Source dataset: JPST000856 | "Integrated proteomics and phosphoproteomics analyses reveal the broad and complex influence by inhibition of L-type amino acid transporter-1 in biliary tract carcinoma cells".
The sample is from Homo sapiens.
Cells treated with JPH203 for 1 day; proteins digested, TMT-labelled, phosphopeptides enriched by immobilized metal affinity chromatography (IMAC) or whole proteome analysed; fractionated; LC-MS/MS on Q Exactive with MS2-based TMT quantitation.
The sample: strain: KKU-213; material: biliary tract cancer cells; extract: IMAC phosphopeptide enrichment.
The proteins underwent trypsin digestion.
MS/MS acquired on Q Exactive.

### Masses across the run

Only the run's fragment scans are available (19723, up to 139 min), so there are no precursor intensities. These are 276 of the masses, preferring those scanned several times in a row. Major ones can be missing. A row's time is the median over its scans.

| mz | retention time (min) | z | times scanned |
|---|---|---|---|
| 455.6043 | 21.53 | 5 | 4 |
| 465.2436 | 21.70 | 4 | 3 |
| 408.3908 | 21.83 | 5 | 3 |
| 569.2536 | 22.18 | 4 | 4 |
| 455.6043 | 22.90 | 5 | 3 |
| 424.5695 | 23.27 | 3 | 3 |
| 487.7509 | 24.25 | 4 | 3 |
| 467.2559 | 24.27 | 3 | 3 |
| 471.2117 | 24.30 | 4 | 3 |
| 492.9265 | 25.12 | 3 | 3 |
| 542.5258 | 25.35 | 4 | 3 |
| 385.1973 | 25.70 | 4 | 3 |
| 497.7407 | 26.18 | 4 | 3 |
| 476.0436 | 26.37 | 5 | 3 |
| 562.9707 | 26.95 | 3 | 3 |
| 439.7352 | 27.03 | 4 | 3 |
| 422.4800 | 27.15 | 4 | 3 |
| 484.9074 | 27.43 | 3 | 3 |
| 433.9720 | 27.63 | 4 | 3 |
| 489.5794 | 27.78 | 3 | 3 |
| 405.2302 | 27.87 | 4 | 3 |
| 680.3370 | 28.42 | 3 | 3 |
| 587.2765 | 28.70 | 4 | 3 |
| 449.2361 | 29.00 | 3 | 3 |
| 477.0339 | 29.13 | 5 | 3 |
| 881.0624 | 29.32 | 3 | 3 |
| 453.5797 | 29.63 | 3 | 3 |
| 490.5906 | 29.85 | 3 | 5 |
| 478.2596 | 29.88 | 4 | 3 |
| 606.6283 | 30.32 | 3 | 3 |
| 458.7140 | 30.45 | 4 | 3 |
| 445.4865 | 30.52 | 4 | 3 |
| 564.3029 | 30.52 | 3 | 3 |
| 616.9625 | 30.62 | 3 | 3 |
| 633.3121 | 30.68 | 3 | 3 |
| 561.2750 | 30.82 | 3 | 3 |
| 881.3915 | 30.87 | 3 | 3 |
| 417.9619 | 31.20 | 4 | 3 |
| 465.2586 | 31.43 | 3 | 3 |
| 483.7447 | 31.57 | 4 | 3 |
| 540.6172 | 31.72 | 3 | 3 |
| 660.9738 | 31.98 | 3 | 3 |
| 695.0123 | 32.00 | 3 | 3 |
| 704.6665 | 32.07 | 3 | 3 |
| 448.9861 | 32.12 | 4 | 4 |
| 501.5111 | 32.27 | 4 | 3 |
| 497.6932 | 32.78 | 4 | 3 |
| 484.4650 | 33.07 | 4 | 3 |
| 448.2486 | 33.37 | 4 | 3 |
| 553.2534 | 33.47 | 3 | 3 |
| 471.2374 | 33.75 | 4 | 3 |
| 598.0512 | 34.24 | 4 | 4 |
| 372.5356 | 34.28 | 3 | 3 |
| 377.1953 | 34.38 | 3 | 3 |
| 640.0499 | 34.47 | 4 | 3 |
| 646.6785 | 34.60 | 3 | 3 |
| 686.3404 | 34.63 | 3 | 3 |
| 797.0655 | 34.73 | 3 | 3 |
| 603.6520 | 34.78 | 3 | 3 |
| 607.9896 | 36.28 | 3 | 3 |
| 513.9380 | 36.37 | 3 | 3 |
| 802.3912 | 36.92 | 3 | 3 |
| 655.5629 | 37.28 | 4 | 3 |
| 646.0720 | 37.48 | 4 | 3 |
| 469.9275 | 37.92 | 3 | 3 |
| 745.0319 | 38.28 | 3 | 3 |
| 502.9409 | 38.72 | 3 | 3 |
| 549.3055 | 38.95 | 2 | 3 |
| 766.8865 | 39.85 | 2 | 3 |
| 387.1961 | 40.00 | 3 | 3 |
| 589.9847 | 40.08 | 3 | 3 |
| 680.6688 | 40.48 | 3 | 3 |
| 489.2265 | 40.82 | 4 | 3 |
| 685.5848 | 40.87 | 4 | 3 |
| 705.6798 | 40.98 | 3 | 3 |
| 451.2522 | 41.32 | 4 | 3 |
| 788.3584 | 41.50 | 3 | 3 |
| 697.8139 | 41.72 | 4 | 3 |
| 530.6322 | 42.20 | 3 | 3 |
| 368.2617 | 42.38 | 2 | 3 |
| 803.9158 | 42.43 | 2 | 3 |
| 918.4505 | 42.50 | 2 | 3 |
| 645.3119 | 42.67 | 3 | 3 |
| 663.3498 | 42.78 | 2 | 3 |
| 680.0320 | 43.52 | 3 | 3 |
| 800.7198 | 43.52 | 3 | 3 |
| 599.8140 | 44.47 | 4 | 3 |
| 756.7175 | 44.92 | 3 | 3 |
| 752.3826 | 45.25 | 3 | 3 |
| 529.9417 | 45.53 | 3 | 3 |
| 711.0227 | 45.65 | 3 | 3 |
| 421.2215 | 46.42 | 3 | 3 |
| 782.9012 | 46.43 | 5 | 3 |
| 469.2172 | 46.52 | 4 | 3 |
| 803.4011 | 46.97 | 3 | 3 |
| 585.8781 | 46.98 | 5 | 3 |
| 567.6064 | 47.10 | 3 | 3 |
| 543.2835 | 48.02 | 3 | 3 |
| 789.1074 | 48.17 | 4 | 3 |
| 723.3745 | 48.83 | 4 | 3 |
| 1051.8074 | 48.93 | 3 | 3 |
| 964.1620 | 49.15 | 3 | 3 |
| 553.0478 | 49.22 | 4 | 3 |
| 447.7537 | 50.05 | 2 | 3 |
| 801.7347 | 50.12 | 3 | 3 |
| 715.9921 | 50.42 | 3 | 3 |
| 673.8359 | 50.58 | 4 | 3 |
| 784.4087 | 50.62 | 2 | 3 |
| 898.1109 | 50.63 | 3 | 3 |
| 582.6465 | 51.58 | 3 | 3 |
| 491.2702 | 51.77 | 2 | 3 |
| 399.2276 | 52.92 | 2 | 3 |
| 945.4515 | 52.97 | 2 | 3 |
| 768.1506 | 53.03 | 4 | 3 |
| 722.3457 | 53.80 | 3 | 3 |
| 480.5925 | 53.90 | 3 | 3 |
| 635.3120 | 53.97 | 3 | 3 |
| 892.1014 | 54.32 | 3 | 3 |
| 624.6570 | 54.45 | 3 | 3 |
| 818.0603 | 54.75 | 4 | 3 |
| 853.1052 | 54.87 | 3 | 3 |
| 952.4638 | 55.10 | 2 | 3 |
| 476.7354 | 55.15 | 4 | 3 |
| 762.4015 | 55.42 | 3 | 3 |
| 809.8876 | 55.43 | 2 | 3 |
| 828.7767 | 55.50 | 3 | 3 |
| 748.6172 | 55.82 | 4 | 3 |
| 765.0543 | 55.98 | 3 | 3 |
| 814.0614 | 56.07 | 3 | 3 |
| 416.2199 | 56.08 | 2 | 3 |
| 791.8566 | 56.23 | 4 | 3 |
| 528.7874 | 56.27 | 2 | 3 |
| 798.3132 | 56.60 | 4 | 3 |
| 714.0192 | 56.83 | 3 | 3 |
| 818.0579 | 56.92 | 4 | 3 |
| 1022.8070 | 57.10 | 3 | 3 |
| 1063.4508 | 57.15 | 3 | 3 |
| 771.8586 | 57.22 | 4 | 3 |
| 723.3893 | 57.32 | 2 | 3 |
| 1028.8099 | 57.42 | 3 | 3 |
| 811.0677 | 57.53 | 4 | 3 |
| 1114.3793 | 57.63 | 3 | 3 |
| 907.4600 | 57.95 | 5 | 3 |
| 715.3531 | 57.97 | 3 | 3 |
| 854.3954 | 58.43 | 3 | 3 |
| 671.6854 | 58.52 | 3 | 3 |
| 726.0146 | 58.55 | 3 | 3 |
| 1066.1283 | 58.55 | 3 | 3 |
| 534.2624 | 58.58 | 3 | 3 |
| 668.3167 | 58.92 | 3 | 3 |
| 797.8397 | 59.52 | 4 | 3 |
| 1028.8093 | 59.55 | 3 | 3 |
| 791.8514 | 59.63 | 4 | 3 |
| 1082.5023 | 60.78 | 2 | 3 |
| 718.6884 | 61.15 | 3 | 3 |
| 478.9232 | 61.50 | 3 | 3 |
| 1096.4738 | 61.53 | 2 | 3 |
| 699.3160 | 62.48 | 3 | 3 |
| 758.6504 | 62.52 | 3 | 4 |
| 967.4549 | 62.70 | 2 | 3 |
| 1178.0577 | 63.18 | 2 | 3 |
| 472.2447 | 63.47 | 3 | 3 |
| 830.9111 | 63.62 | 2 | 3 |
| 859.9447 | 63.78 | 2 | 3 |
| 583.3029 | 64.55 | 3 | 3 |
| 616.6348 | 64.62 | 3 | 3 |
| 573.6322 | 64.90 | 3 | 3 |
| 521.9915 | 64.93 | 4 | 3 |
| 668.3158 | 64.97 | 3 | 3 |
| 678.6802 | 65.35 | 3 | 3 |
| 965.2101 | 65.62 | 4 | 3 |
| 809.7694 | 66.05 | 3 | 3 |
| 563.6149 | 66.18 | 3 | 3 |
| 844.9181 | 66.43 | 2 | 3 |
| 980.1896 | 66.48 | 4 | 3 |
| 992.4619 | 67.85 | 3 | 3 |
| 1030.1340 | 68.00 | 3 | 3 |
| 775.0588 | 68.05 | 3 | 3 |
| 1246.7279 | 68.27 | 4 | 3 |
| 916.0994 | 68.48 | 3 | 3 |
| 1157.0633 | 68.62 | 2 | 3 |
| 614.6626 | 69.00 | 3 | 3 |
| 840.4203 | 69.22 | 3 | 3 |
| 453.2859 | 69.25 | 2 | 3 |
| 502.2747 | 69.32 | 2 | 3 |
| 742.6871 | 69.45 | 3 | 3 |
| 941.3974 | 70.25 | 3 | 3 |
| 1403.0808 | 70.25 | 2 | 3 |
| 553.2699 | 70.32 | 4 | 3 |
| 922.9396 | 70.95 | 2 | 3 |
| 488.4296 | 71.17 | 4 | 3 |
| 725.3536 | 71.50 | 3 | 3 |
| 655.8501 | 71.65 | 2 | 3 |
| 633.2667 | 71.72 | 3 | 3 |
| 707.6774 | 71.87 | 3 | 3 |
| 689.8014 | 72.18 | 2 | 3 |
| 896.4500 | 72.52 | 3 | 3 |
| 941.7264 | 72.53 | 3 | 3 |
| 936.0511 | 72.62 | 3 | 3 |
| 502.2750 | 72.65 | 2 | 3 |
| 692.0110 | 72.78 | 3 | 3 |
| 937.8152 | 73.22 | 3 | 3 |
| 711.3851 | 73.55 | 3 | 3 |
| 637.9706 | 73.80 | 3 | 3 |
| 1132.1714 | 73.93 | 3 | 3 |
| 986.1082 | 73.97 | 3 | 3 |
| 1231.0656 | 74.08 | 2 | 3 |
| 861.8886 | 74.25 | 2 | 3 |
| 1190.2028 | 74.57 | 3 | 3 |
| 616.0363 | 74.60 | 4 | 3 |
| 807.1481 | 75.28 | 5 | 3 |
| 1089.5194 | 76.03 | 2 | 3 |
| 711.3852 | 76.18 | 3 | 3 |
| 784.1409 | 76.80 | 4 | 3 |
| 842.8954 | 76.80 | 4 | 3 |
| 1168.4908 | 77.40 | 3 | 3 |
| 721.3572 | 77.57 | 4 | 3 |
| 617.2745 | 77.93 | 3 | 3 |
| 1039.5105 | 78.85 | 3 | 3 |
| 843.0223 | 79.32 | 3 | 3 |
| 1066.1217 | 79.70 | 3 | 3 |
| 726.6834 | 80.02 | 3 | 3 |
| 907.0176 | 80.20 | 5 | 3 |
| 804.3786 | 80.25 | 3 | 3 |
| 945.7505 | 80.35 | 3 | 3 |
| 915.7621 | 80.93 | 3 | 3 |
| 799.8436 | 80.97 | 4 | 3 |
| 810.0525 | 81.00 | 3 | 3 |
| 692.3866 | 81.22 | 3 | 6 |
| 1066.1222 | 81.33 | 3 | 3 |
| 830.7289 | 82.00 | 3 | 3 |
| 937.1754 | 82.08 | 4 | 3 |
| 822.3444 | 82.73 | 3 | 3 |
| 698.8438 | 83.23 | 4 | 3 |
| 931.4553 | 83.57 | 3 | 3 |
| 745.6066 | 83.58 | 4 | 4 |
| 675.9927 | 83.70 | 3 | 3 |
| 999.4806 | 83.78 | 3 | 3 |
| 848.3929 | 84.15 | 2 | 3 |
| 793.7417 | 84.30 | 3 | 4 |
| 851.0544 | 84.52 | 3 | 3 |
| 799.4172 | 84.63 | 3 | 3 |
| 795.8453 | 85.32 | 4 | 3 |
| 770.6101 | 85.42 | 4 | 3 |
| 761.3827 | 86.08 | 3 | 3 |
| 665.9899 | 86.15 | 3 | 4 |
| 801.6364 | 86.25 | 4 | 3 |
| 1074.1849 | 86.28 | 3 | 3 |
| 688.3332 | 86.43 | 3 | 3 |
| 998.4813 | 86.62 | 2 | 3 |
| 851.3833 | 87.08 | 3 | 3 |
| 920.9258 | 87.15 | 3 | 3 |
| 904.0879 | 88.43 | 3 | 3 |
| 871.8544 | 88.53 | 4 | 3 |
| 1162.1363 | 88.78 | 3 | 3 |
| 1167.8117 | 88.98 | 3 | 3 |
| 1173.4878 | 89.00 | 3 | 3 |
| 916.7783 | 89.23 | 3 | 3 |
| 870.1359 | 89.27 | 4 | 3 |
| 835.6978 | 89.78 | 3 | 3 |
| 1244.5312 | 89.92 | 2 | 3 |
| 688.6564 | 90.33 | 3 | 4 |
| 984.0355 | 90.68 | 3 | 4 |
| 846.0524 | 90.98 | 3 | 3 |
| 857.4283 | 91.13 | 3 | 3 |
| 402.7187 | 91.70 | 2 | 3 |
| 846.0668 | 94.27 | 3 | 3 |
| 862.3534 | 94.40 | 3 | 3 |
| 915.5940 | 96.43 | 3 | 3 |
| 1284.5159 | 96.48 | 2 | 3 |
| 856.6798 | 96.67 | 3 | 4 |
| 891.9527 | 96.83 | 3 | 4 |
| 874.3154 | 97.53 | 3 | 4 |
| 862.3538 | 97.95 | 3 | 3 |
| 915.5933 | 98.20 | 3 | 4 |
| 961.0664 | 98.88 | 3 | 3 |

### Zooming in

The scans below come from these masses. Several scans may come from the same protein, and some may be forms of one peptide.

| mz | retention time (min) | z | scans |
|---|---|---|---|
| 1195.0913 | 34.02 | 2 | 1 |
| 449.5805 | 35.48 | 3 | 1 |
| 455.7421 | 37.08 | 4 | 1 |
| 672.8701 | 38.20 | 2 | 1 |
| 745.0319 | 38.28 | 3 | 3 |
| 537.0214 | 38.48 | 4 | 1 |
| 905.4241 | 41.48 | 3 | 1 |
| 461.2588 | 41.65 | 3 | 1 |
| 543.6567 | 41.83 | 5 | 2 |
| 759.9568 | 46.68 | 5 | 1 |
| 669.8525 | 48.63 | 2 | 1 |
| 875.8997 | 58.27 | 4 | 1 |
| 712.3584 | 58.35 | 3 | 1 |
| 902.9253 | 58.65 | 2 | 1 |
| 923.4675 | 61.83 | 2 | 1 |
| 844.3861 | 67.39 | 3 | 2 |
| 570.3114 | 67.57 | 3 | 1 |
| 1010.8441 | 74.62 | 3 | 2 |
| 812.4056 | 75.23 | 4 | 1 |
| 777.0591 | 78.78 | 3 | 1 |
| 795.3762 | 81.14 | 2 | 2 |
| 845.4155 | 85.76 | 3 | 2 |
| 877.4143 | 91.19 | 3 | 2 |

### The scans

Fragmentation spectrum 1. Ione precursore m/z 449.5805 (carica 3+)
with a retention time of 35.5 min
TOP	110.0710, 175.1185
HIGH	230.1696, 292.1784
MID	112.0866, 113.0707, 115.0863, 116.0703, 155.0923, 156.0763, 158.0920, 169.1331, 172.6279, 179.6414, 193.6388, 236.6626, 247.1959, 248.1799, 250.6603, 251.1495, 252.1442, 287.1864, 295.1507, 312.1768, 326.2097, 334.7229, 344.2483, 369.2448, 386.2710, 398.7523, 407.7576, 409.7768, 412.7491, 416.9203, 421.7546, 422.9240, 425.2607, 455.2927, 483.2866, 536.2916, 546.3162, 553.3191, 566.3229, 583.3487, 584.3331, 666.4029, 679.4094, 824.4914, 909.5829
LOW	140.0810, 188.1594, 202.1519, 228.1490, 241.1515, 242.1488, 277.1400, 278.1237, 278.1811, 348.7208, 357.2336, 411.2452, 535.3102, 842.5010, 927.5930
Interpretation: [+229.1629]-RNT[+79.9663]LQLHR
P(correct): 0.99
Source protein: Large ribosomal subunit protein eL15 (RPL15, P61313)
Assigned peaks: 110.0710: Imm-H, 112.0866: Imm-R-NH3, 158.0920: y1-NH3, 175.1185: y1, 193.6388: b1^2, 230.1696: cleaved tag, 242.1488: b2-NH3^2, 250.6603: b2^2, 251.1495: internal-LH, 292.1784: b3-H3PO4^2, 295.1507: y2-NH3, 312.1768: y2, 348.7208: b4-H3PO4^2, 386.2710: b1, 412.7491: b5-H3PO4^2, 416.9203: precursor-H3PO4^3, 425.2607: y3, 483.2866: b2-NH3, 535.3102: y4-H2O, 536.2916: y4-NH3, 553.3191: y4, 583.3487: b3-H3PO4, 666.4029: y5, 824.4914: b5-H3PO4

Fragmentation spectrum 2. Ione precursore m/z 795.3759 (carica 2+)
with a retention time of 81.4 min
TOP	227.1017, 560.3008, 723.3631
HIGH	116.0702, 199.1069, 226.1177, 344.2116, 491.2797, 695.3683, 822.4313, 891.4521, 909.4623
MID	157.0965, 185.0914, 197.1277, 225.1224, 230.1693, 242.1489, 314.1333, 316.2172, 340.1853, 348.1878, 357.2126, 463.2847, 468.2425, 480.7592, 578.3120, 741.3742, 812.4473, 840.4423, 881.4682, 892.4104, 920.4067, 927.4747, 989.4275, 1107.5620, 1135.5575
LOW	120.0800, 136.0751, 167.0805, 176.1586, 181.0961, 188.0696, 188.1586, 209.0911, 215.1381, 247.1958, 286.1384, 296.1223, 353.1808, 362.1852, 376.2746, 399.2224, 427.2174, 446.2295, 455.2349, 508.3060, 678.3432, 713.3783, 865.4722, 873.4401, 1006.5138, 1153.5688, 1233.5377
Interpretation: [+229.1629]-NFS[+79.9663]YVSPELQP
P(correct): 0.75
Next best: [+229.1629]-NFSYVS[+79.9663]PELQP (0.25)
The fragments leave the site open.
Source protein: Protein kinase C eta type (PRKCH, P24723)
Assigned peaks for the first candidate: 116.0702: y1, 120.0800: Imm-F, 136.0751: Imm-Y, 157.0965: internal-SP-CO, 167.0805: internal-SP-H2O, 185.0914: internal-SP, 226.1177: y2-H2O, 227.1017: y2-NH3, 230.1693: cleaved tag, 242.1489: internal-LQ, 296.1223: internal-SPE-H2O, 314.1333: internal-SPE, 316.2172: a1, 340.1853: y3-NH3, 344.2116: b1, 357.2126: y3, 427.2174: internal-SPEL, 463.2847: a2, 468.2425: y4-H2O, 491.2797: b2, 560.3008: b3-H3PO4, 723.3631: b4-H3PO4, 822.4313: b5-H3PO4, 892.4104: a5, 909.4623: b6-H3PO4, 920.4067: b5, 989.4275: b6-H2O, 1006.5138: b7-H3PO4, 1135.5575: b8-H3PO4, 1233.5377: b8

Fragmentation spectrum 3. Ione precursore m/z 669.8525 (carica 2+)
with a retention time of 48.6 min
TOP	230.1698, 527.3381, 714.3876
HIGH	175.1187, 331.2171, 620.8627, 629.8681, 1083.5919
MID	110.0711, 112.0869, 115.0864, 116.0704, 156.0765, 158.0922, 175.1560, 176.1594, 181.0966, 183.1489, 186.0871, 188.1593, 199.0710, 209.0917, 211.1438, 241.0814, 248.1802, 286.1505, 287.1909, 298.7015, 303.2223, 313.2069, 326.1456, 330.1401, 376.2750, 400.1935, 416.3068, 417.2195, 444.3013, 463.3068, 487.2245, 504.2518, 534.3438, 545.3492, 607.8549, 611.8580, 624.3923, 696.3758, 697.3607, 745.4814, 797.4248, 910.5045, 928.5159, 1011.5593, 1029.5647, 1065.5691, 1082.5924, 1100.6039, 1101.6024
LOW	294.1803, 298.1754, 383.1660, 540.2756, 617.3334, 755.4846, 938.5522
Interpretation: [+229.1629]-TLT[+79.9663]PISGGQR
P(correct): 0.99
Source protein: Origin recognition complex subunit 1 (ORC1, Q13415)
Assigned peaks: 112.0869: Imm-R-NH3, 158.0922: y1-NH3, 175.1187: y1, 183.1489: internal-PI-CO, 186.0871: internal-GQ, 211.1438: internal-PI, 230.1698: cleaved tag, 286.1505: y2-NH3, 298.1754: internal-PIS, 303.2223: a1, 330.1401: internal-SGGQ, 331.2171: b1, 400.1935: y4-NH3, 416.3068: a2, 417.2195: y4, 444.3013: b2, 487.2245: y5-NH3, 504.2518: y5, 527.3381: b3-H3PO4, 540.2756: internal-PISGGQ, 617.3334: y6, 620.8627: precursor-H3PO4^2, 624.3923: b4-H3PO4, 696.3758: y7-H2O, 697.3607: y7-NH3, 714.3876: y7, 797.4248: y8-H3PO4, 910.5045: y9-H3PO4, 938.5522: b8-H3PO4

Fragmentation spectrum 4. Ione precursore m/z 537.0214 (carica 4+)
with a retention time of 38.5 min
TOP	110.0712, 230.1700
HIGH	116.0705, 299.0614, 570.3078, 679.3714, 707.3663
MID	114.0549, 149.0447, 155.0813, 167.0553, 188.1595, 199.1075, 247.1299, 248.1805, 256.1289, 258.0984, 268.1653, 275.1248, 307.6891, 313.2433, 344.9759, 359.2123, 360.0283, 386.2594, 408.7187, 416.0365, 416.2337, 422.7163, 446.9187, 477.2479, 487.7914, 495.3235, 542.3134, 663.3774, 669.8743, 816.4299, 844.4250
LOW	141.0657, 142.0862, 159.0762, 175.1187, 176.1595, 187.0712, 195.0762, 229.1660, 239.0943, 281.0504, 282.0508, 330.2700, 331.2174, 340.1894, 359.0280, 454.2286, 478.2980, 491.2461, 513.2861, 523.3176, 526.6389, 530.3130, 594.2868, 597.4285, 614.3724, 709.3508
Interpretation: [+229.1629]-EGPGHHHK[+229.1629]PGLGEGT[+79.9663]P
P(correct): 0.99
Source protein: Protein S100-A9 (S100A9, P06702)
Assigned peaks: 110.0712: Imm-H, 116.0705: y1, 155.0813: internal-GP, 159.0762: internal-GE-CO, 187.0712: internal-GE, 199.1075: y2-H3PO4, 230.1700: cleaved tag, 247.1299: internal-HH-CO, 256.1289: y3-H3PO4, 268.1653: internal-PGL, 275.1248: internal-HH, 331.2174: a1, 359.2123: b1, 416.2337: b2, 422.7163: b6^2, 446.9187: b8^3, 454.2286: internal-PGLGE, 491.2461: b7^2, 495.3235: internal-HK[+229.1629], 513.2861: b3, 542.3134: a4, 570.3078: b4, 669.8743: b8^2, 679.3714: a5, 707.3663: b5, 709.3508: y8-H3PO4, 816.4299: y14-H3PO4^2, 844.4250: b6

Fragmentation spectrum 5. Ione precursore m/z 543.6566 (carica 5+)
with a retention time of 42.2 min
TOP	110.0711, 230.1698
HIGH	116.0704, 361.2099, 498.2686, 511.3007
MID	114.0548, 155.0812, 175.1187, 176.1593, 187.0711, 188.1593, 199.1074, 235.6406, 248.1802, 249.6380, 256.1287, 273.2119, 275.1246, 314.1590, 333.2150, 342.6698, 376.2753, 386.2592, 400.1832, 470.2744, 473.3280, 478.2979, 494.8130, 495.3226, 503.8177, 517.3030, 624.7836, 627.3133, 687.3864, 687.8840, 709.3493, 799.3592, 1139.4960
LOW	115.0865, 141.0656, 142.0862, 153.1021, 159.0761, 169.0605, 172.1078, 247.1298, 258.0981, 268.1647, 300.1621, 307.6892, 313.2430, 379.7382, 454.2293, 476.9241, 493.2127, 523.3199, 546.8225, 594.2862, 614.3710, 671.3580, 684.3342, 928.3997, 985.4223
Relative to scan 4, this peptide measures about 569.19 Da heavier. Recurring here: scan 4's y1. Moved by the same mass: scan 4's b1 to 928.3997 (b6 here), b2 to 985.4223 (b7 here), b4 to 1139.4960 (b9 here).
Interpretation: [+229.1629]-MHEGDEGPGHHHK[+229.1629]PGLGEGT[+79.9663]P
P(correct): 0.99
Source protein: Protein S100-A9 (S100A9, P06702)
Assigned peaks: 110.0711: Imm-H, 116.0704: y1, 155.0812: internal-GP, 159.0761: internal-EG-CO, 169.0605: internal-EG-H2O, 187.0711: internal-EG, 199.1074: y2-H3PO4, 230.1698: cleaved tag, 247.1298: internal-HH-CO, 249.6380: b2^2, 256.1287: y3-H3PO4, 268.1647: internal-PGL, 275.1246: internal-HH, 314.1590: b3^2, 333.2150: a1, 342.6698: b4^2, 361.2099: b1, 400.1832: b5^2, 454.2293: internal-PGLGE, 470.2744: a2, 493.2127: b7^2, 495.3226: internal-HK[+229.1629], 498.2686: b2, 627.3133: b3, 684.3342: b4, 709.3493: y8-H3PO4, 799.3592: b5, 928.3997: b6, 985.4223: b7, 1139.4960: b9

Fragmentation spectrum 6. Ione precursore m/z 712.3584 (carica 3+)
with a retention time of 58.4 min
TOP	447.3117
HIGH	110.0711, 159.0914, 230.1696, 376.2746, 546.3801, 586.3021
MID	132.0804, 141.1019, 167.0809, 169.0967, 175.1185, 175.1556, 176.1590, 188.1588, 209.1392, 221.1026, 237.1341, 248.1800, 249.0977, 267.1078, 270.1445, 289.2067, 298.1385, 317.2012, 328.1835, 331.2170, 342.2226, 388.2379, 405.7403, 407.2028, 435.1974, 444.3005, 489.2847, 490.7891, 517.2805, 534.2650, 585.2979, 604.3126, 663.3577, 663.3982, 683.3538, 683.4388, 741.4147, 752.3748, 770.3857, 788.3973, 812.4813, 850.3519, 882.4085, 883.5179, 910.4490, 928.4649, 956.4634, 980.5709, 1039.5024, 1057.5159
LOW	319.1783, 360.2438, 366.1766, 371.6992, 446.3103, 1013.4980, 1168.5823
Interpretation: [+229.1629]-SAESPSWT[+79.9663]PAEHVAK[+229.1629]
P(correct): 0.60
Next best: [+229.1629]-SAES[+79.9663]PSWTPAEHVAK[+229.1629] (0.30); [+229.1629]-SAESPS[+79.9663]WTPAEHVAK[+229.1629] (0.10)
The fragments leave the site open.
Source protein: Origin recognition complex subunit 1 (ORC1, Q13415)
Assigned peaks for the first candidate: 110.0711: Imm-H, 141.1019: internal-PA-CO, 159.0914: Imm-W, 169.0967: internal-PA, 209.1392: internal-HV-CO, 230.1696: cleaved tag, 237.1341: internal-HV, 249.0977: internal-EH-H2O, 267.1078: internal-EH, 289.2067: a1, 298.1385: internal-PAE, 317.2012: b1, 342.2226: y4^2, 360.2438: a2, 366.1766: internal-EHV, 376.2746: y1, 388.2379: b2, 435.1974: internal-PAEH, 447.3117: y2, 489.2847: a3, 490.7891: y7^2, 517.2805: b3, 534.2650: internal-PAEHV, 546.3801: y3, 586.3021: b4-H2O, 604.3126: b4, 683.3538: b5-H2O, 683.4388: y4, 770.3857: b6-H2O, 788.3973: b6, 812.4813: y5, 883.5179: y6, 956.4634: b7-H2O, 980.5709: y7, 1057.5159: b8-H3PO4

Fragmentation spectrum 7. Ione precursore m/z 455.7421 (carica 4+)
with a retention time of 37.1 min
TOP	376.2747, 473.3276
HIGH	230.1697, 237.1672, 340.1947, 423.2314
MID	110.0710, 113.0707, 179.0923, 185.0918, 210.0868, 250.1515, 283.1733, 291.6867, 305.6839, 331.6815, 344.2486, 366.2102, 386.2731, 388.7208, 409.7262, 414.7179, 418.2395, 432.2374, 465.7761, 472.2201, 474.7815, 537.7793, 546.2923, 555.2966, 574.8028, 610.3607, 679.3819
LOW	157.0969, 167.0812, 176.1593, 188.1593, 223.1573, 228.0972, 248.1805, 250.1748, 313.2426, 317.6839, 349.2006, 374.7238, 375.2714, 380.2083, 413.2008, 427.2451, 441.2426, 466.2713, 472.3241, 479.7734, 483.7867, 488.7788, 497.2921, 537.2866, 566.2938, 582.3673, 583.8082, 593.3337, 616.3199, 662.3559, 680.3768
Interpretation: [+229.1629]-RSHS[+79.9663]PSIDGTPK[+229.1629]
P(correct): 0.98
Source protein: Poly(A) polymerase gamma (PAPOLG, Q9BWT3)
Assigned peaks: 110.0710: Imm-H, 157.0969: internal-PS-CO, 167.0812: internal-PS-H2O, 185.0918: internal-PS, 230.1697: cleaved tag, 237.1672: y2^2, 305.6839: b3^2, 340.1947: b4-H3PO4^2, 376.2747: y1, 386.2731: b1, 388.7208: b5-H3PO4^2, 413.2008: internal-PSID, 432.2374: b6-H3PO4^2, 472.2201: b6-H2O^2, 473.3276: y2, 488.7788: b7-H3PO4^2, 546.2923: b8-H3PO4^2, 574.8028: b9-H3PO4^2, 582.3673: a3, 593.3337: b3-NH3, 610.3607: b3, 679.3819: b4-H3PO4

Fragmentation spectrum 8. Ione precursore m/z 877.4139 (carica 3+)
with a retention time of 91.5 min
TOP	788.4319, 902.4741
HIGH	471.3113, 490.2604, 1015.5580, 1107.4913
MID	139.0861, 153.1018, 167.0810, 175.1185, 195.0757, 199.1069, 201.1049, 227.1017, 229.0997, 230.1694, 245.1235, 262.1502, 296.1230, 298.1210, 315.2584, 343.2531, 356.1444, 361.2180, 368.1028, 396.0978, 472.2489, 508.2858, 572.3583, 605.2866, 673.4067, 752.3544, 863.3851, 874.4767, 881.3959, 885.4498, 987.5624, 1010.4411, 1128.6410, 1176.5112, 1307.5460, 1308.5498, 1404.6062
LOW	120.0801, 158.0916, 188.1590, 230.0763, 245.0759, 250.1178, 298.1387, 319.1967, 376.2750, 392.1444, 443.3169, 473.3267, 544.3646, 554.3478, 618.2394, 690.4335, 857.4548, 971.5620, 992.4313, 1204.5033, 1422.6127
Interpretation: [+229.1629]-LQTTDNLLPMS[+79.9663]PEEFDEVSR
P(correct): 0.99
Source protein: Signal transducer and activator of transcription 1-alpha/beta (STAT1, P42224)
Assigned peaks: 120.0801: Imm-F, 158.0916: y1-NH3, 175.1185: y1, 199.1069: internal-PE-CO, 201.1049: internal-PM-CO, 227.1017: internal-PE, 229.0997: internal-PM, 230.0763: internal-DN, 230.1694: cleaved tag, 245.0759: internal-DE, 245.1235: y2-NH3, 262.1502: y2, 315.2584: a1, 343.2531: b1, 356.1444: internal-PEE, 361.2180: y3, 392.1444: internal-EFD, 396.0978: internal-PMS[+79.9663], 443.3169: a2, 471.3113: b2, 472.2489: y4-H2O, 490.2604: y4, 544.3646: a3, 554.3478: b3-H2O, 572.3583: b3, 605.2866: y5, 618.2394: internal-PEEFD, 673.4067: b4, 752.3544: y6, 788.4319: b5, 863.3851: y7-H2O, 874.4767: a6, 881.3959: y7, 885.4498: b6-NH3, 902.4741: b6, 987.5624: a7, 992.4313: y8-H2O, 1010.4411: y8, 1015.5580: b7, 1107.4913: y9, 1128.6410: b8, 1176.5112: y10-H3PO4, 1307.5460: y11-H3PO4, 1308.5498: y11-H3PO4 isotope, 1404.6062: y12-H3PO4

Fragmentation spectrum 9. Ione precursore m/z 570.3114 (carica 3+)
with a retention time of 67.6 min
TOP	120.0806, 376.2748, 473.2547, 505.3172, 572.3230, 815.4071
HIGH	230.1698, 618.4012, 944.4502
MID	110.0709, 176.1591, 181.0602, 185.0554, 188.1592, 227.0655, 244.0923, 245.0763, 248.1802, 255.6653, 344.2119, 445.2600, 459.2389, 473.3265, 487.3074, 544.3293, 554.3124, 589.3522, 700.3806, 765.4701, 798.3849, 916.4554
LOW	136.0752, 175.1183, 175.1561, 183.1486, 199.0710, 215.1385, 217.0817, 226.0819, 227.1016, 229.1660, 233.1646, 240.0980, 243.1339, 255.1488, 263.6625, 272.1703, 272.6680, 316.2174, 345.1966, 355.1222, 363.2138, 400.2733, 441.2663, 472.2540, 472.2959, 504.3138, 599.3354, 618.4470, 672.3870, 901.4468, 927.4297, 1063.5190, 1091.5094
Interpretation: [+229.1629]-NEVQDEFLEK[+229.1629]
P(correct): 0.99
Source protein: Tyrosine-protein kinase BAZ1B (BAZ1B, Q9UIG0)
Assigned peaks: 120.0806: Imm-F, 215.1385: internal-LE-CO, 217.0817: internal-DE-CO, 227.0655: internal-DE-H2O, 230.1698: cleaved tag, 243.1339: internal-LE, 244.0923: internal-QD, 245.0763: internal-DE, 316.2174: a1, 344.2119: b1, 376.2748: y1, 445.2600: a2, 473.2547: b2, 487.3074: y2-H2O, 505.3172: y2, 544.3293: a3, 554.3124: b3-H2O, 572.3230: b3, 618.4012: y3, 672.3870: a4, 700.3806: b4, 765.4701: y4, 798.3849: b5-NH3, 815.4071: b5, 916.4554: a6, 927.4297: b6-NH3, 944.4502: b6, 1063.5190: a7, 1091.5094: b7

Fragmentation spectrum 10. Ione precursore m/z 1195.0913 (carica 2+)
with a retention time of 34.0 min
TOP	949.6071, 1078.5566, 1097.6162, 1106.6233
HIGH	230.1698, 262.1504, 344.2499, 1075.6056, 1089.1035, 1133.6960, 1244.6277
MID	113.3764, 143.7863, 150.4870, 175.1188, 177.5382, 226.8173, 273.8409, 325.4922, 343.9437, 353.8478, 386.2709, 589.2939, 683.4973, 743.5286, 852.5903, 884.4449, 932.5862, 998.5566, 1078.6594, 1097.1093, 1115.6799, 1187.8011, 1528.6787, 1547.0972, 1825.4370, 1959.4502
Interpretation: [+229.1629]-RK[+229.1629]HS[+79.9663]PS[+79.9663]PPPPTPTESR
P(correct): 0.98
Source protein: SWI/SNF complex subunit SMARCC1 (SMARCC1, Q92922)
Assigned peaks: 175.1188: y1, 230.1698: cleaved tag, 262.1504: y2, 386.2709: b1, 589.2939: y5, 743.5286: b2, 852.5903: a3, 884.4449: y8, 949.6071: b4-H3PO4, 1078.5566: y10, 1244.6277: y12-H3PO4

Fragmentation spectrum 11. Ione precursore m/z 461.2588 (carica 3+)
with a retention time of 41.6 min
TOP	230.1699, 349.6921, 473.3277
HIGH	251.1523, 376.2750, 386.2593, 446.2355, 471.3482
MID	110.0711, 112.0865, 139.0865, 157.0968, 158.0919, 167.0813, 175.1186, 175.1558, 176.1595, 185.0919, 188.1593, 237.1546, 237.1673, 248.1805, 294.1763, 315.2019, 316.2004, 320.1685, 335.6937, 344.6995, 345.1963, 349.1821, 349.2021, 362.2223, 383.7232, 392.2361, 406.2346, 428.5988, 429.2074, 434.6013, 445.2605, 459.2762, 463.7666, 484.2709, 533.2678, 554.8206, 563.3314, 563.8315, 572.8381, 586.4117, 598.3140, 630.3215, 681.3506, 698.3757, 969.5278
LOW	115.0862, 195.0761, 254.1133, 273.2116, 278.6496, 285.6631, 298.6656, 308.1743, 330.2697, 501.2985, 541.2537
Interpretation: [+229.1629]-DRNT[+79.9663]LPK[+229.1629]
P(correct): 0.99
Source protein: Neuron navigator 1 (NAV1, Q8NEY1) (or a close relative)
Assigned peaks: 112.0865: Imm-R-NH3, 230.1699: cleaved tag, 237.1673: y2^2, 251.1523: b2^2, 308.1743: b3^2, 345.1963: b1, 349.6921: b4-H3PO4^2, 376.2750: y1, 406.2346: b5-H3PO4^2, 428.5988: precursor-H3PO4^3, 473.3277: y2, 484.2709: b2-NH3, 501.2985: b2, 586.4117: y3, 598.3140: b3-NH3, 698.3757: b4-H3PO4

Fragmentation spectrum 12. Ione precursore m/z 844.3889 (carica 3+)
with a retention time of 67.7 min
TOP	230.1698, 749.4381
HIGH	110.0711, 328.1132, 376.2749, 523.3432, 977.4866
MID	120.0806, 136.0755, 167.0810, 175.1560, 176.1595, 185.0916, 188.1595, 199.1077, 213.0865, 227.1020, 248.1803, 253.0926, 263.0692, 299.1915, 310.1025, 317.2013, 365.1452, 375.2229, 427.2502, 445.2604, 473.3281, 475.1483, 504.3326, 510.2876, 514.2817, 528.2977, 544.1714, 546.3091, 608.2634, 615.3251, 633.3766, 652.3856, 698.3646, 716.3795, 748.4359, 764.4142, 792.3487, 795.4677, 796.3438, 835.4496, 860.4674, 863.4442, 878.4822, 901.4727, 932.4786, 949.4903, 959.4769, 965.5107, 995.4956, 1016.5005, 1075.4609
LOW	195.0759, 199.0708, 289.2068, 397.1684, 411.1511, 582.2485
Interpretation: [+229.1629]-SQT[+79.9663]PS[+79.9663]PSTLNIDHMEQK[+229.1629]
P(correct): 0.60
Next best: [+229.1629]-SQTPS[+79.9663]PS[+79.9663]TLNIDHMEQK[+229.1629] (0.10); [+229.1629]-SQTPS[+79.9663]PST[+79.9663]LNIDHMEQK[+229.1629] (0.05); [+229.1629]-SQT[+79.9663]PSPS[+79.9663]TLNIDHMEQK[+229.1629] (0.05); other (0.20)
The fragments leave the site open.
Source protein: Ral GTPase-activating protein subunit alpha-1 (RALGAPA1, Q6GYQ0), if the peptide is right
Assigned peaks for the first candidate: 110.0711: Imm-H, 230.1698: cleaved tag, 289.2068: a1, 317.2013: b1, 376.2749: y1, 427.2502: b2-H2O, 445.2604: b2, 504.3326: y2, 528.2977: b3-H3PO4, 608.2634: b3-H2O, 633.3766: y3, 764.4142: y4, 792.3487: b5-H3PO4, 901.4727: y5, 1016.5005: y6

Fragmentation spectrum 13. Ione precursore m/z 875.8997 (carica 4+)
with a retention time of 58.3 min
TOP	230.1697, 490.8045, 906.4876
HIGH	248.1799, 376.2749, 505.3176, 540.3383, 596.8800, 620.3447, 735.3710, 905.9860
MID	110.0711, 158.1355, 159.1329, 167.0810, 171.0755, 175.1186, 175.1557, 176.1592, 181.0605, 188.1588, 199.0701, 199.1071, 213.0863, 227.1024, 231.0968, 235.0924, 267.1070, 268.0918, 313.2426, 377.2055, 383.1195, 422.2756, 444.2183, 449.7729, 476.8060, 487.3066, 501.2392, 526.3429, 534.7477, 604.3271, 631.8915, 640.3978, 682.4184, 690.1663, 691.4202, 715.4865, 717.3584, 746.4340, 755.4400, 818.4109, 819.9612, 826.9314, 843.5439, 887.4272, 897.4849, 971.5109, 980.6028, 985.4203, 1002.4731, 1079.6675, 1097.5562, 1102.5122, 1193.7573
Interpretation: [+229.1629]-K[+229.1629]QQHVISTEEGDMMETNS[+79.9663]T[+79.9663]DDEK[+229.1629] as its M+1 isotope
P(correct): 0.70
Next best: [+229.1629]-K[+229.1629]QQHVISTEEGDMMET[+79.9663]NST[+79.9663]DDEK[+229.1629] as its M+1 isotope (0.20)
The fragments leave the site open.
Source protein: Histone deacetylase complex subunit SAP130 (SAP130, Q9H0E3)
Assigned peaks for the first candidate: 110.0711: Imm-H, 213.0863: internal-TE-H2O, 230.1697: cleaved tag, 231.0968: internal-TE, 376.2749: y1, 422.2756: b3^2, 487.3066: y2-H2O, 490.8045: b4^2, 505.3176: y2, 540.3383: b5^2, 596.8800: b6^2, 604.3271: b12^3, 620.3447: y3, 640.3978: b7^2, 715.4865: b2, 717.3584: y4-H2O, 735.3710: y4, 746.4340: b9-H2O^2, 755.4400: b9^2, 818.4109: y5-H3PO4, 819.9612: b10^2, 843.5439: b3, 905.9860: b12^2, 906.4876: b12^2 isotope, 971.5109: b13^2, 980.6028: b4, 1079.6675: b5

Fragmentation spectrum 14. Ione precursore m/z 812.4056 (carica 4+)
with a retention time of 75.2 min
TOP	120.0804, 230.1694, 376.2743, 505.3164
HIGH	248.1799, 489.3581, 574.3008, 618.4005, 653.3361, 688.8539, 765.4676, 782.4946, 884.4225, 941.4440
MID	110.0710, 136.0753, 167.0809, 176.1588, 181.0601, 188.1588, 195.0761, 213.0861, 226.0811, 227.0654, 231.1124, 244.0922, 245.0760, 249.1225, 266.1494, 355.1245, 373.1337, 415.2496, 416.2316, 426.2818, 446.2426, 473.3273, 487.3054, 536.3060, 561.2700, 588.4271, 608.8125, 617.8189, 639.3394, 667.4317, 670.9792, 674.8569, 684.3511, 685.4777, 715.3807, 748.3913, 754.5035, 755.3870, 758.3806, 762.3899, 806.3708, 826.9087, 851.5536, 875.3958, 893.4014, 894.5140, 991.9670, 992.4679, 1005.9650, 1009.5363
Relative to scan 9, this peptide measures about 1537.68 Da heavier. Shared peaks include scan 9's y1, y2, y3 and y4.
Interpretation: [+229.1629]-TDDNK[+229.1629]DSAAFEDNEVQDEFLEK[+229.1629]
P(correct): 0.99
Source protein: Tyrosine-protein kinase BAZ1B (BAZ1B, Q9UIG0)
Assigned peaks: 120.0804: Imm-F, 226.0811: internal-NE-H2O, 227.0654: internal-ED-H2O, 230.1694: cleaved tag, 244.0922: internal-NE, 245.0760: internal-ED, 355.1245: internal-QDE-H2O, 373.1337: internal-QDE, 376.2743: y1, 446.2426: b2, 487.3054: y2-H2O, 505.3164: y2, 561.2700: b3, 574.3008: b6^2, 608.8125: b7-H2O^2, 617.8189: b7^2, 618.4005: y3, 653.3361: b8^2, 688.8539: b9^2, 762.3899: b10^2, 765.4676: y4, 826.9087: b11^2, 884.4225: b12^2, 894.5140: y5, 941.4440: b13^2, 1005.9650: b14^2, 1009.5363: y6

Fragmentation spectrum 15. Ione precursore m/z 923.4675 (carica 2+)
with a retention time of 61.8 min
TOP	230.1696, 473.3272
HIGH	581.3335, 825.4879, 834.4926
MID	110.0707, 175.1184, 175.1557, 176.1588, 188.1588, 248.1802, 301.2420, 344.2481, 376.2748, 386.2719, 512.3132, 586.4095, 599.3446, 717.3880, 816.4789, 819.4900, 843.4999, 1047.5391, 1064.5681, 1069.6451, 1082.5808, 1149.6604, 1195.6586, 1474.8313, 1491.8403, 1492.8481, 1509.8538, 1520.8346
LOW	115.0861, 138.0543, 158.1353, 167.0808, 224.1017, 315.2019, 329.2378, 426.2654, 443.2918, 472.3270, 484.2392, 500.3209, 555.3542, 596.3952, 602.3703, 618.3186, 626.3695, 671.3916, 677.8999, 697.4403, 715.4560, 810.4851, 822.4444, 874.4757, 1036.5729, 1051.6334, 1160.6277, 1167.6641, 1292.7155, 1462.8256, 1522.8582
Interpretation: [+229.1629]-RGSS[+79.9663]PGS[+79.9663]LEIPK[+229.1629]
P(correct): 0.40
Next best: [+229.1629]-RGS[+79.9663]SPGS[+79.9663]LEIPK[+229.1629] (0.35); [+229.1629]-RGS[+79.9663]S[+79.9663]PGSLEIPK[+229.1629] (0.25)
The fragments leave the site open.
Source protein: Ral GTPase-activating protein subunit alpha-1 (RALGAPA1, Q6GYQ0)
Assigned peaks for the first candidate: 230.1696: cleaved tag, 376.2748: y1, 386.2719: b1, 426.2654: b2-NH3, 443.2918: b2, 473.3272: y2, 512.3132: b3-H2O, 586.4095: y3, 599.3446: b4-H3PO4, 697.4403: y4-H2O, 715.4560: y4, 874.4757: precursor-H3PO4^2, 1051.6334: y8-H3PO4

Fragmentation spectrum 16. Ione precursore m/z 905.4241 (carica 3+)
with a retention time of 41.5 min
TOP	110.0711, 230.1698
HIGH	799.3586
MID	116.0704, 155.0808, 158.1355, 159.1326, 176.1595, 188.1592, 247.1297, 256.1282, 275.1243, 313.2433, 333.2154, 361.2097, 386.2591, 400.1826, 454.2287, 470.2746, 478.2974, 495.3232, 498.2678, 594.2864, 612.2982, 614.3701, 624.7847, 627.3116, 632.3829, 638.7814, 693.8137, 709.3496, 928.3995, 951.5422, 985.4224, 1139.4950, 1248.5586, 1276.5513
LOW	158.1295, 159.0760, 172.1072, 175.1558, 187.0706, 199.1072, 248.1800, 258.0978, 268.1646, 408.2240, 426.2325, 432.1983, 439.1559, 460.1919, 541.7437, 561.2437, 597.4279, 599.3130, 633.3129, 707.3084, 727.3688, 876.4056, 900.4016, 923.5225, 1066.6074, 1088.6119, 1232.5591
The same neutral mass as scan 5, in a different charge state. The peaks in common include that scan's b2, b3, b5, b5^2, b6, b7, b9 and y1.
Interpretation: [+229.1629]-MHEGDEGPGHHHK[+229.1629]PGLGEGT[+79.9663]P
P(correct): 0.99
Source protein: Protein S100-A9 (S100A9, P06702)
Assigned peaks: 110.0711: Imm-H, 116.0704: y1, 155.0808: internal-GP, 159.0760: internal-EG-CO, 187.0706: internal-EG, 199.1072: y2-H3PO4, 230.1698: cleaved tag, 247.1297: internal-HH-CO, 256.1282: y3-H3PO4, 268.1646: internal-PGL, 275.1243: internal-HH, 333.2154: a1, 361.2097: b1, 400.1826: b5^2, 439.1559: internal-HEGD, 454.2287: internal-PGLGE, 470.2746: a2, 495.3232: internal-HK[+229.1629], 498.2678: b2, 541.7437: b8^2, 561.2437: b9-H2O^2, 599.3130: a3, 612.2982: y7-H3PO4, 627.3116: b3, 632.3829: internal-HHK[+229.1629], 638.7814: b10^2, 707.3084: b11^2, 709.3496: y8-H3PO4, 799.3586: b5, 900.4016: a6, 928.3995: b6, 985.4224: b7, 1066.6074: y9-H3PO4, 1139.4950: b9, 1248.5586: a10, 1276.5513: b10

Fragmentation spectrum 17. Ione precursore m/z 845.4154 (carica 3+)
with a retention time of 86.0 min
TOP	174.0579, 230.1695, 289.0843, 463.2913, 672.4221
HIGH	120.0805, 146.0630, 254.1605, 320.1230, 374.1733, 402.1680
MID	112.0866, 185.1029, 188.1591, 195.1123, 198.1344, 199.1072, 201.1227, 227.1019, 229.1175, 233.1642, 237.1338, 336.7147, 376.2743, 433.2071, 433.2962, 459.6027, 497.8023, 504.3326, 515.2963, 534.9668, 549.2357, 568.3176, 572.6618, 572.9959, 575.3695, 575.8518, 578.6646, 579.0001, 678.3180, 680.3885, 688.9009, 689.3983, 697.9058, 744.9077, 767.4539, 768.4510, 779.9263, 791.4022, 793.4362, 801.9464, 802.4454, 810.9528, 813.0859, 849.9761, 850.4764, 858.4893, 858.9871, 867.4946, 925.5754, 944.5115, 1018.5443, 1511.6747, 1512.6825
Interpretation: [+42.0106]-MDLFGDLPEPERS[+79.9663]PRPAAGK[+229.1629]
P(correct): 0.99
Source protein: Integrin-linked kinase-associated serine/threonine phosphatase 2C (ILKAP, Q9H0C8)
Assigned peaks: 112.0866: Imm-R-NH3, 120.0805: Imm-F, 146.0630: a1, 174.0579: b1, 199.1072: internal-PE-CO, 201.1227: internal-DL-CO, 227.1019: internal-PE, 229.1175: internal-DL, 230.1695: cleaved tag, 254.1605: internal-PR, 289.0843: b2, 320.1230: internal-FGD, 336.7147: y5^2, 374.1733: a3, 376.2743: y1, 402.1680: b3, 433.2071: internal-DLFG, 433.2962: y2, 463.2913: y7^2, 497.8023: y8-H3PO4^2, 504.3326: y3, 549.2357: b4, 575.3695: y4, 575.8518: y9-H3PO4^2, 672.4221: y5, 688.9009: y11-H3PO4^2, 689.3983: y11-H3PO4^2 isotope, 801.9464: y13-H3PO4^2, 802.4454: y13-H3PO4^2 isotope, 858.4893: y14-H3PO4^2, 858.9871: y14-H3PO4^2 isotope, 925.5754: y7, 944.5115: y16-H3PO4^2, 1511.6747: b13-H3PO4, 1512.6825: b13-H3PO4 isotope

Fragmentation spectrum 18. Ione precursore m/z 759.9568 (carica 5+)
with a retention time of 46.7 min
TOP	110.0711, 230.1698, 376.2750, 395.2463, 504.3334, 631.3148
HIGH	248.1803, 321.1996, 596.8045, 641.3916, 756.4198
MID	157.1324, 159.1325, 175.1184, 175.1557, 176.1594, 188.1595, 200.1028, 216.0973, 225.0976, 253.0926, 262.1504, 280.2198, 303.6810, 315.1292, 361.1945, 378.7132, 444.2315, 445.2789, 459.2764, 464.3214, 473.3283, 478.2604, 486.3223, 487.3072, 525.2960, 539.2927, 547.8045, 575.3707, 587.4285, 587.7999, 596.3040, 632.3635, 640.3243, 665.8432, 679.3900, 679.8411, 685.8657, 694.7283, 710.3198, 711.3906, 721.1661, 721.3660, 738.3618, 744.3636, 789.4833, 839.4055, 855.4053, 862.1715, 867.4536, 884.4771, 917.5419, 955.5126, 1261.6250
Interpretation: [+229.1629]-K[+229.1629]SDGAC[+57.0215]DS[+79.9663]PSS[+79.9663]DK[+229.1629]ENSSQIAQDHQK[+229.1629]
P(correct): 0.40
Next best: [+229.1629]-K[+229.1629]SDGAC[+57.0215]DS[+79.9663]PS[+79.9663]SDK[+229.1629]ENSSQIAQDHQK[+229.1629] (0.25); [+229.1629]-K[+229.1629]SDGAC[+57.0215]DS[+79.9663]PSSDK[+229.1629]ENS[+79.9663]SQIAQDHQK[+229.1629] (0.15); [+229.1629]-K[+229.1629]SDGAC[+57.0215]DS[+79.9663]PSSDK[+229.1629]ENSS[+79.9663]QIAQDHQK[+229.1629] (0.15)
The fragments leave the site open.
Source protein: Tyrosine-protein kinase BAZ1B (BAZ1B, Q9UIG0)
Assigned peaks for the first candidate: 110.0711: Imm-H, 200.1028: internal-AQ, 216.0973: internal-SQ, 225.0976: internal-DH-CO, 230.1698: cleaved tag, 253.0926: internal-DH, 315.1292: internal-AQD, 321.1996: y3^2, 376.2750: y1, 378.7132: y4^2, 395.2463: b3^2, 459.2764: b5^2, 478.2604: y6^2, 486.3223: y2-H2O, 487.3072: y2-NH3, 504.3334: y2, 539.2927: b6^2, 587.4285: b1, 587.7999: b7-H2O^2, 596.8045: b7^2, 631.3148: b8-H3PO4^2, 641.3916: y3, 679.8411: b9-H3PO4^2, 685.8657: y10^2, 756.4198: y4, 789.4833: b3, 867.4536: y5-NH3, 884.4771: y5, 917.5419: b5, 955.5126: y6, 1261.6250: b8-H3PO4

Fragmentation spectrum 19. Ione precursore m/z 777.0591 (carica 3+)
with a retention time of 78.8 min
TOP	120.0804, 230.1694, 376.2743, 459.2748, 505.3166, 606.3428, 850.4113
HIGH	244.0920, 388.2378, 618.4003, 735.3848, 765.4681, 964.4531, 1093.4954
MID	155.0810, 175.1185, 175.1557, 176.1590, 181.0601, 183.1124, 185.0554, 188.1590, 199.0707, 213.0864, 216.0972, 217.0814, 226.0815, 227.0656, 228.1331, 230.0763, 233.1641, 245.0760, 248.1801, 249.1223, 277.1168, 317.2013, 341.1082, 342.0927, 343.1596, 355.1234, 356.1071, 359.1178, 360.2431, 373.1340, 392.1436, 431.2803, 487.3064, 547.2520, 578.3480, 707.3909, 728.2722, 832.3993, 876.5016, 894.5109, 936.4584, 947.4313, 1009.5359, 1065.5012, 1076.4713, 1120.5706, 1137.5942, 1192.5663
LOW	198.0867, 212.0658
Compared with scan 9, this peptide measures about 620.24 Da heavier. The peaks in common include scan 9's y1, y2, y3 and y4. Shifted by that mass: that scan's b1 to 964.4531 (b7 here), b2 to 1093.4954 (b8 here), b3 to 1192.5663 (b9 here).
Interpretation: [+229.1629]-SAAFEDNEVQDEFLEK[+229.1629]
P(correct): 0.99
Source protein: Tyrosine-protein kinase BAZ1B (BAZ1B, Q9UIG0)
Assigned peaks: 120.0804: Imm-F, 216.0972: internal-NE-CO, 217.0814: internal-ED-CO, 226.0815: internal-NE-H2O, 227.0656: internal-ED-H2O, 228.1331: internal-VQ, 230.0763: internal-DN, 230.1694: cleaved tag, 244.0920: internal-NE, 245.0760: internal-ED, 249.1223: internal-FE-CO, 277.1168: internal-FE, 317.2013: b1, 341.1082: internal-EDN-H2O, 343.1596: internal-NEV, 355.1234: internal-QDE-H2O, 359.1178: internal-EDN, 360.2431: a2, 373.1340: internal-QDE, 376.2743: y1, 388.2378: b2, 392.1436: internal-FED, 431.2803: a3, 459.2748: b3, 487.3064: y2-H2O, 505.3166: y2, 578.3480: a4, 606.3428: b4, 618.4003: y3, 707.3909: a5, 735.3848: b5, 765.4681: y4, 832.3993: b6-H2O, 850.4113: b6, 876.5016: y5-H2O, 894.5109: y5, 936.4584: a7, 947.4313: b7-NH3, 964.4531: b7, 1009.5359: y6, 1065.5012: a8, 1076.4713: b8-NH3, 1093.4954: b8, 1120.5706: y7-NH3, 1137.5942: y7, 1192.5663: b9

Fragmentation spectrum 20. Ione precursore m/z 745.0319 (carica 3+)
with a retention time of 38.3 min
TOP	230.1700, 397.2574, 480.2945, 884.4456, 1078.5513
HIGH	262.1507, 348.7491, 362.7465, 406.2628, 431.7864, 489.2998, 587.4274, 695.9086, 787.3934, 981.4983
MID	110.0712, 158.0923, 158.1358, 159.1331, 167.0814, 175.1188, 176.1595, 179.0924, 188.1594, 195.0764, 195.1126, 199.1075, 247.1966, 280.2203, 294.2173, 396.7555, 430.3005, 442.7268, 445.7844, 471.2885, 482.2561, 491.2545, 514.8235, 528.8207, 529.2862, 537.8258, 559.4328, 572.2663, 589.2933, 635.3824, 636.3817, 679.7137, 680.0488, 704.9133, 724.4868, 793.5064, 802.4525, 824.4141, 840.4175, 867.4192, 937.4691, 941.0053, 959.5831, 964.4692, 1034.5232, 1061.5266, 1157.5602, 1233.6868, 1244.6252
Compared with scan 10, the neutral mass is about 156.09 Da lighter. The peaks in common include that scan's y1, y2, y5, y8 and y10. Shifted by that mass: that scan's b2 to 587.4274 (b1 here).
Interpretation: [+229.1629]-K[+229.1629]HS[+79.9663]PS[+79.9663]PPPPTPTESR
P(correct): 0.99
Source protein: SWI/SNF complex subunit SMARCC1 (SMARCC1, Q92922)
Assigned peaks: 110.0712: Imm-H, 158.0923: y1-NH3, 175.1188: y1, 195.1126: internal-PP, 199.1075: internal-PT, 230.1700: cleaved tag, 262.1507: y2, 294.2173: b1^2, 362.7465: b2^2, 397.2574: b3-H3PO4^2, 442.7268: y8^2, 445.7844: b4-H3PO4^2, 491.2545: y9^2, 529.2862: b5-H3PO4^2, 559.4328: a1, 572.2663: y5-NH3, 587.4274: b1, 589.2933: y5, 724.4868: b2, 787.3934: y7, 793.5064: b3-H3PO4, 867.4192: y8-NH3, 884.4456: y8, 964.4692: y9-NH3, 981.4983: y9, 1061.5266: y10-NH3, 1078.5513: y10, 1244.6252: y12-H3PO4

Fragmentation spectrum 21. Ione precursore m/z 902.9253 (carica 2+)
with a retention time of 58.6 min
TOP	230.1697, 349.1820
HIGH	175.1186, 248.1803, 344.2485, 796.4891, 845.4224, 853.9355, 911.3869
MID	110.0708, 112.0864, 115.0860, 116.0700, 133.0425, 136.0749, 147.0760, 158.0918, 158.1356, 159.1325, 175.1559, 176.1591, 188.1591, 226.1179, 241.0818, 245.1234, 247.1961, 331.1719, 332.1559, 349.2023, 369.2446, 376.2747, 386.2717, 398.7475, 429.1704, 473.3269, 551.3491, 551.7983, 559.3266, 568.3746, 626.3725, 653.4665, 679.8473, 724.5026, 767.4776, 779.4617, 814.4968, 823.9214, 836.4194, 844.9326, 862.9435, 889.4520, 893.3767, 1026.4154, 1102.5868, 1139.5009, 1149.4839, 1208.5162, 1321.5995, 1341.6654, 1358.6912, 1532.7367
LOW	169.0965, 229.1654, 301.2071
Interpretation: [+229.1629]-RLS[+79.9663]LDSSC[+57.0215]LDSSR
P(correct): 0.99
Source protein: Poly(A) polymerase gamma (PAPOLG, Q9BWT3)
Assigned peaks: 112.0864: Imm-R-NH3, 133.0425: Imm-C(cam), 158.0918: y1-NH3, 175.1186: y1, 230.1697: cleaved tag, 245.1234: y2-NH3, 331.1719: y3-H2O, 332.1559: y3-NH3, 349.1820: y3, 386.2717: b1, 568.3746: b3-H3PO4, 679.8473: b10-H3PO4^2, 796.4891: b5-H3PO4, 853.9355: precursor-H3PO4^2, 893.3767: y8-H2O, 911.3869: y8, 1026.4154: y9, 1139.5009: y10, 1208.5162: y11-H3PO4, 1321.5995: y12-H3PO4, 1358.6912: b10-H3PO4

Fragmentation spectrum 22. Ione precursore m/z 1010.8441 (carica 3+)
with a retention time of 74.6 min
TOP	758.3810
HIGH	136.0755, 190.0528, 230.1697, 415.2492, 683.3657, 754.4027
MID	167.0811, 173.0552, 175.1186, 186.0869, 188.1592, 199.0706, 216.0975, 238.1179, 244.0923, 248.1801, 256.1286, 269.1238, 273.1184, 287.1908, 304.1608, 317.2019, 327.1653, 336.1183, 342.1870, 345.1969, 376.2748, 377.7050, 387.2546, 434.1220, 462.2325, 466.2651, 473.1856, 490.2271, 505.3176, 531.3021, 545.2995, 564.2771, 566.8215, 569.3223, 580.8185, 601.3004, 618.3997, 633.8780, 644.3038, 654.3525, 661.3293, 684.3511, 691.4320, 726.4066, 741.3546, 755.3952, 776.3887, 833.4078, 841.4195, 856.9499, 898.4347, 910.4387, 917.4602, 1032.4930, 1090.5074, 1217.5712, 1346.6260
Against scan 14, the neutral mass is about 216.08 Da lighter. Recurring here: that scan's y1, y2 and y3. Shifted by that mass, divided by the ion's charge: scan 14's b3 to 345.1969 (b1 here), b6^2 to 466.2651 (b4^2 here), b8^2 to 545.2995 (b6^2 here), b9^2 to 580.8185 (b7^2 here), b10^2 to 654.3525 (b8^2 here).
Interpretation: [+229.1629]-DNK[+229.1629]DSAAFEDNEVQDEFLEK[+229.1629]
P(correct): 0.99
Source protein: Tyrosine-protein kinase BAZ1B (BAZ1B, Q9UIG0)
Assigned peaks: 230.1697: cleaved tag, 317.2019: a1, 345.1969: b1, 376.2748: y1, 466.2651: b4^2, 505.3176: y2, 545.2995: b6^2, 580.8185: b7^2, 618.3997: y3, 654.3525: b8^2, 776.3887: b10^2, 833.4078: b11^2

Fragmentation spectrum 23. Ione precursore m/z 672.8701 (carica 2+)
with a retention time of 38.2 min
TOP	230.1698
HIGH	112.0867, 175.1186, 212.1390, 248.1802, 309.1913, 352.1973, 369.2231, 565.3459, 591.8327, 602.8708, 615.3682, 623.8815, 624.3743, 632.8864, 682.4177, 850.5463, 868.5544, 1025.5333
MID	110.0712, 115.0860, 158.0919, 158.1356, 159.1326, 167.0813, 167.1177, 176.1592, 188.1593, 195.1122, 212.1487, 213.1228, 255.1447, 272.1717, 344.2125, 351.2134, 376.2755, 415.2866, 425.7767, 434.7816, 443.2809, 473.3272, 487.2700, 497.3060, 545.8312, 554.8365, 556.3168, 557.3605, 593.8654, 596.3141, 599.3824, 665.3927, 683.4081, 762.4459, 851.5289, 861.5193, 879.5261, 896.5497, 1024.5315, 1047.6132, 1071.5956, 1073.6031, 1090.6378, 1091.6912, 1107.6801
Interpretation: [+229.1629]-GGVRT[+79.9663]PVPPR
P(correct): 0.99
Source protein: Nucleolar and spindle-associated protein 1 (NUSAP1, Q9BXS6)
Assigned peaks: 112.0867: Imm-R-NH3, 158.0919: y1-NH3, 175.1186: y1, 230.1698: cleaved tag, 255.1447: y2-NH3, 272.1717: y2, 344.2125: b2, 351.2134: y3-H2O, 352.1973: y3-NH3, 369.2231: y3, 415.2866: a3, 443.2809: b3, 565.3459: y5, 599.3824: b4, 623.8815: precursor-H3PO4^2, 682.4177: b5-H3PO4

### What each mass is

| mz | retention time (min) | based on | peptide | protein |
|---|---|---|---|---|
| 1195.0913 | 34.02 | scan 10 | [+229.1629]-RK[+229.1629]HS[+79.9663]PS[+79.9663]PPPPTPTESR | SMARCC1 |
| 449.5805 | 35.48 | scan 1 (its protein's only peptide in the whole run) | [+229.1629]-RNT[+79.9663]LQLHR | RPL15 (rests on one peptide) |
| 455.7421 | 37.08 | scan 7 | [+229.1629]-RSHS[+79.9663]PSIDGTPK[+229.1629] | PAPOLG |
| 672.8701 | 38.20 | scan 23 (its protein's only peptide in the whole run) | [+229.1629]-GGVRT[+79.9663]PVPPR | NUSAP1 (rests on one peptide) |
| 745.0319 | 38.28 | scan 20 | [+229.1629]-K[+229.1629]HS[+79.9663]PS[+79.9663]PPPPTPTESR | SMARCC1 |
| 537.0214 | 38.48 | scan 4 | [+229.1629]-EGPGHHHK[+229.1629]PGLGEGT[+79.9663]P | S100A9 |
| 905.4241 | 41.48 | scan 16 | [+229.1629]-MHEGDEGPGHHHK[+229.1629]PGLGEGT[+79.9663]P | S100A9 |
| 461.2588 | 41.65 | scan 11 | [+229.1629]-DRNT[+79.9663]LPK[+229.1629] | NAV1 (or a close relative) |
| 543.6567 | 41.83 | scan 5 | [+229.1629]-MHEGDEGPGHHHK[+229.1629]PGLGEGT[+79.9663]P | S100A9 |
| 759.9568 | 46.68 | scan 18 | [+229.1629]-K[+229.1629]SDGAC[+57.0215]DS[+79.9663]PSS[+79.9663]DK[+229.1629]ENSSQIAQDHQK[+229.1629] (site uncertain) | BAZ1B |
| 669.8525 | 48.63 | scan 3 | [+229.1629]-TLT[+79.9663]PISGGQR | ORC1 |
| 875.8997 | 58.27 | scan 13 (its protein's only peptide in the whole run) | [+229.1629]-K[+229.1629]QQHVISTEEGDMMETNS[+79.9663]T[+79.9663]DDEK[+229.1629] as its M+1 isotope (site uncertain) | SAP130 (rests on one peptide) |
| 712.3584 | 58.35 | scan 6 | [+229.1629]-SAESPSWT[+79.9663]PAEHVAK[+229.1629] (site uncertain) | ORC1 |
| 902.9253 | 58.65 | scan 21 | [+229.1629]-RLS[+79.9663]LDSSC[+57.0215]LDSSR | PAPOLG |
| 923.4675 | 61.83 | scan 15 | [+229.1629]-RGSS[+79.9663]PGS[+79.9663]LEIPK[+229.1629] (site uncertain) | RALGAPA1 |
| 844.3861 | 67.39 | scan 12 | [+229.1629]-SQT[+79.9663]PS[+79.9663]PSTLNIDHMEQK[+229.1629] (uncertain) | RALGAPA1, if the peptide is right |
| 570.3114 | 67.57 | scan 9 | [+229.1629]-NEVQDEFLEK[+229.1629] | BAZ1B |
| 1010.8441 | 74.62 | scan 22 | [+229.1629]-DNK[+229.1629]DSAAFEDNEVQDEFLEK[+229.1629] | BAZ1B |
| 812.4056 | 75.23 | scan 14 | [+229.1629]-TDDNK[+229.1629]DSAAFEDNEVQDEFLEK[+229.1629] | BAZ1B |
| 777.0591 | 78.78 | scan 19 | [+229.1629]-SAAFEDNEVQDEFLEK[+229.1629] | BAZ1B |
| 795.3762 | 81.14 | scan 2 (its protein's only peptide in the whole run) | [+229.1629]-NFS[+79.9663]YVSPELQP (site uncertain) | PRKCH (rests on one peptide) |
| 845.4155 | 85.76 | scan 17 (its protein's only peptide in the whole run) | [+42.0106]-MDLFGDLPEPERS[+79.9663]PRPAAGK[+229.1629] | ILKAP (rests on one peptide) |
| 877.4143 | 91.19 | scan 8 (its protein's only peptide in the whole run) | [+229.1629]-LQTTDNLLPMS[+79.9663]PEEFDEVSR | STAT1 (rests on one peptide) |

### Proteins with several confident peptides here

- Scans 3 and 6: 2 peptides of Origin recognition complex subunit 1 (ORC1, Q13415). These scans cover residues 196-210 and 335-344 of its 861 residues.
- Scans 4, 5 and 16: 2 peptides of Protein S100-A9 (S100A9, P06702). These scans cover residues 94-114 of its 114 residues.
- Scans 7 and 21: 2 peptides of Poly(A) polymerase gamma (PAPOLG, Q9BWT3). These scans cover residues 523-535 and 645-656 of its 736 residues.
- Scans 9, 14, 18, 19 and 22: 5 peptides of Tyrosine-protein kinase BAZ1B (BAZ1B, Q9UIG0). These scans cover residues 151-175 and 710-731 of its 1483 residues.
- Scans 10 and 20: 2 peptides of SWI/SNF complex subunit SMARCC1 (SMARCC1, Q92922). These scans cover residues 325-340 of its 1105 residues.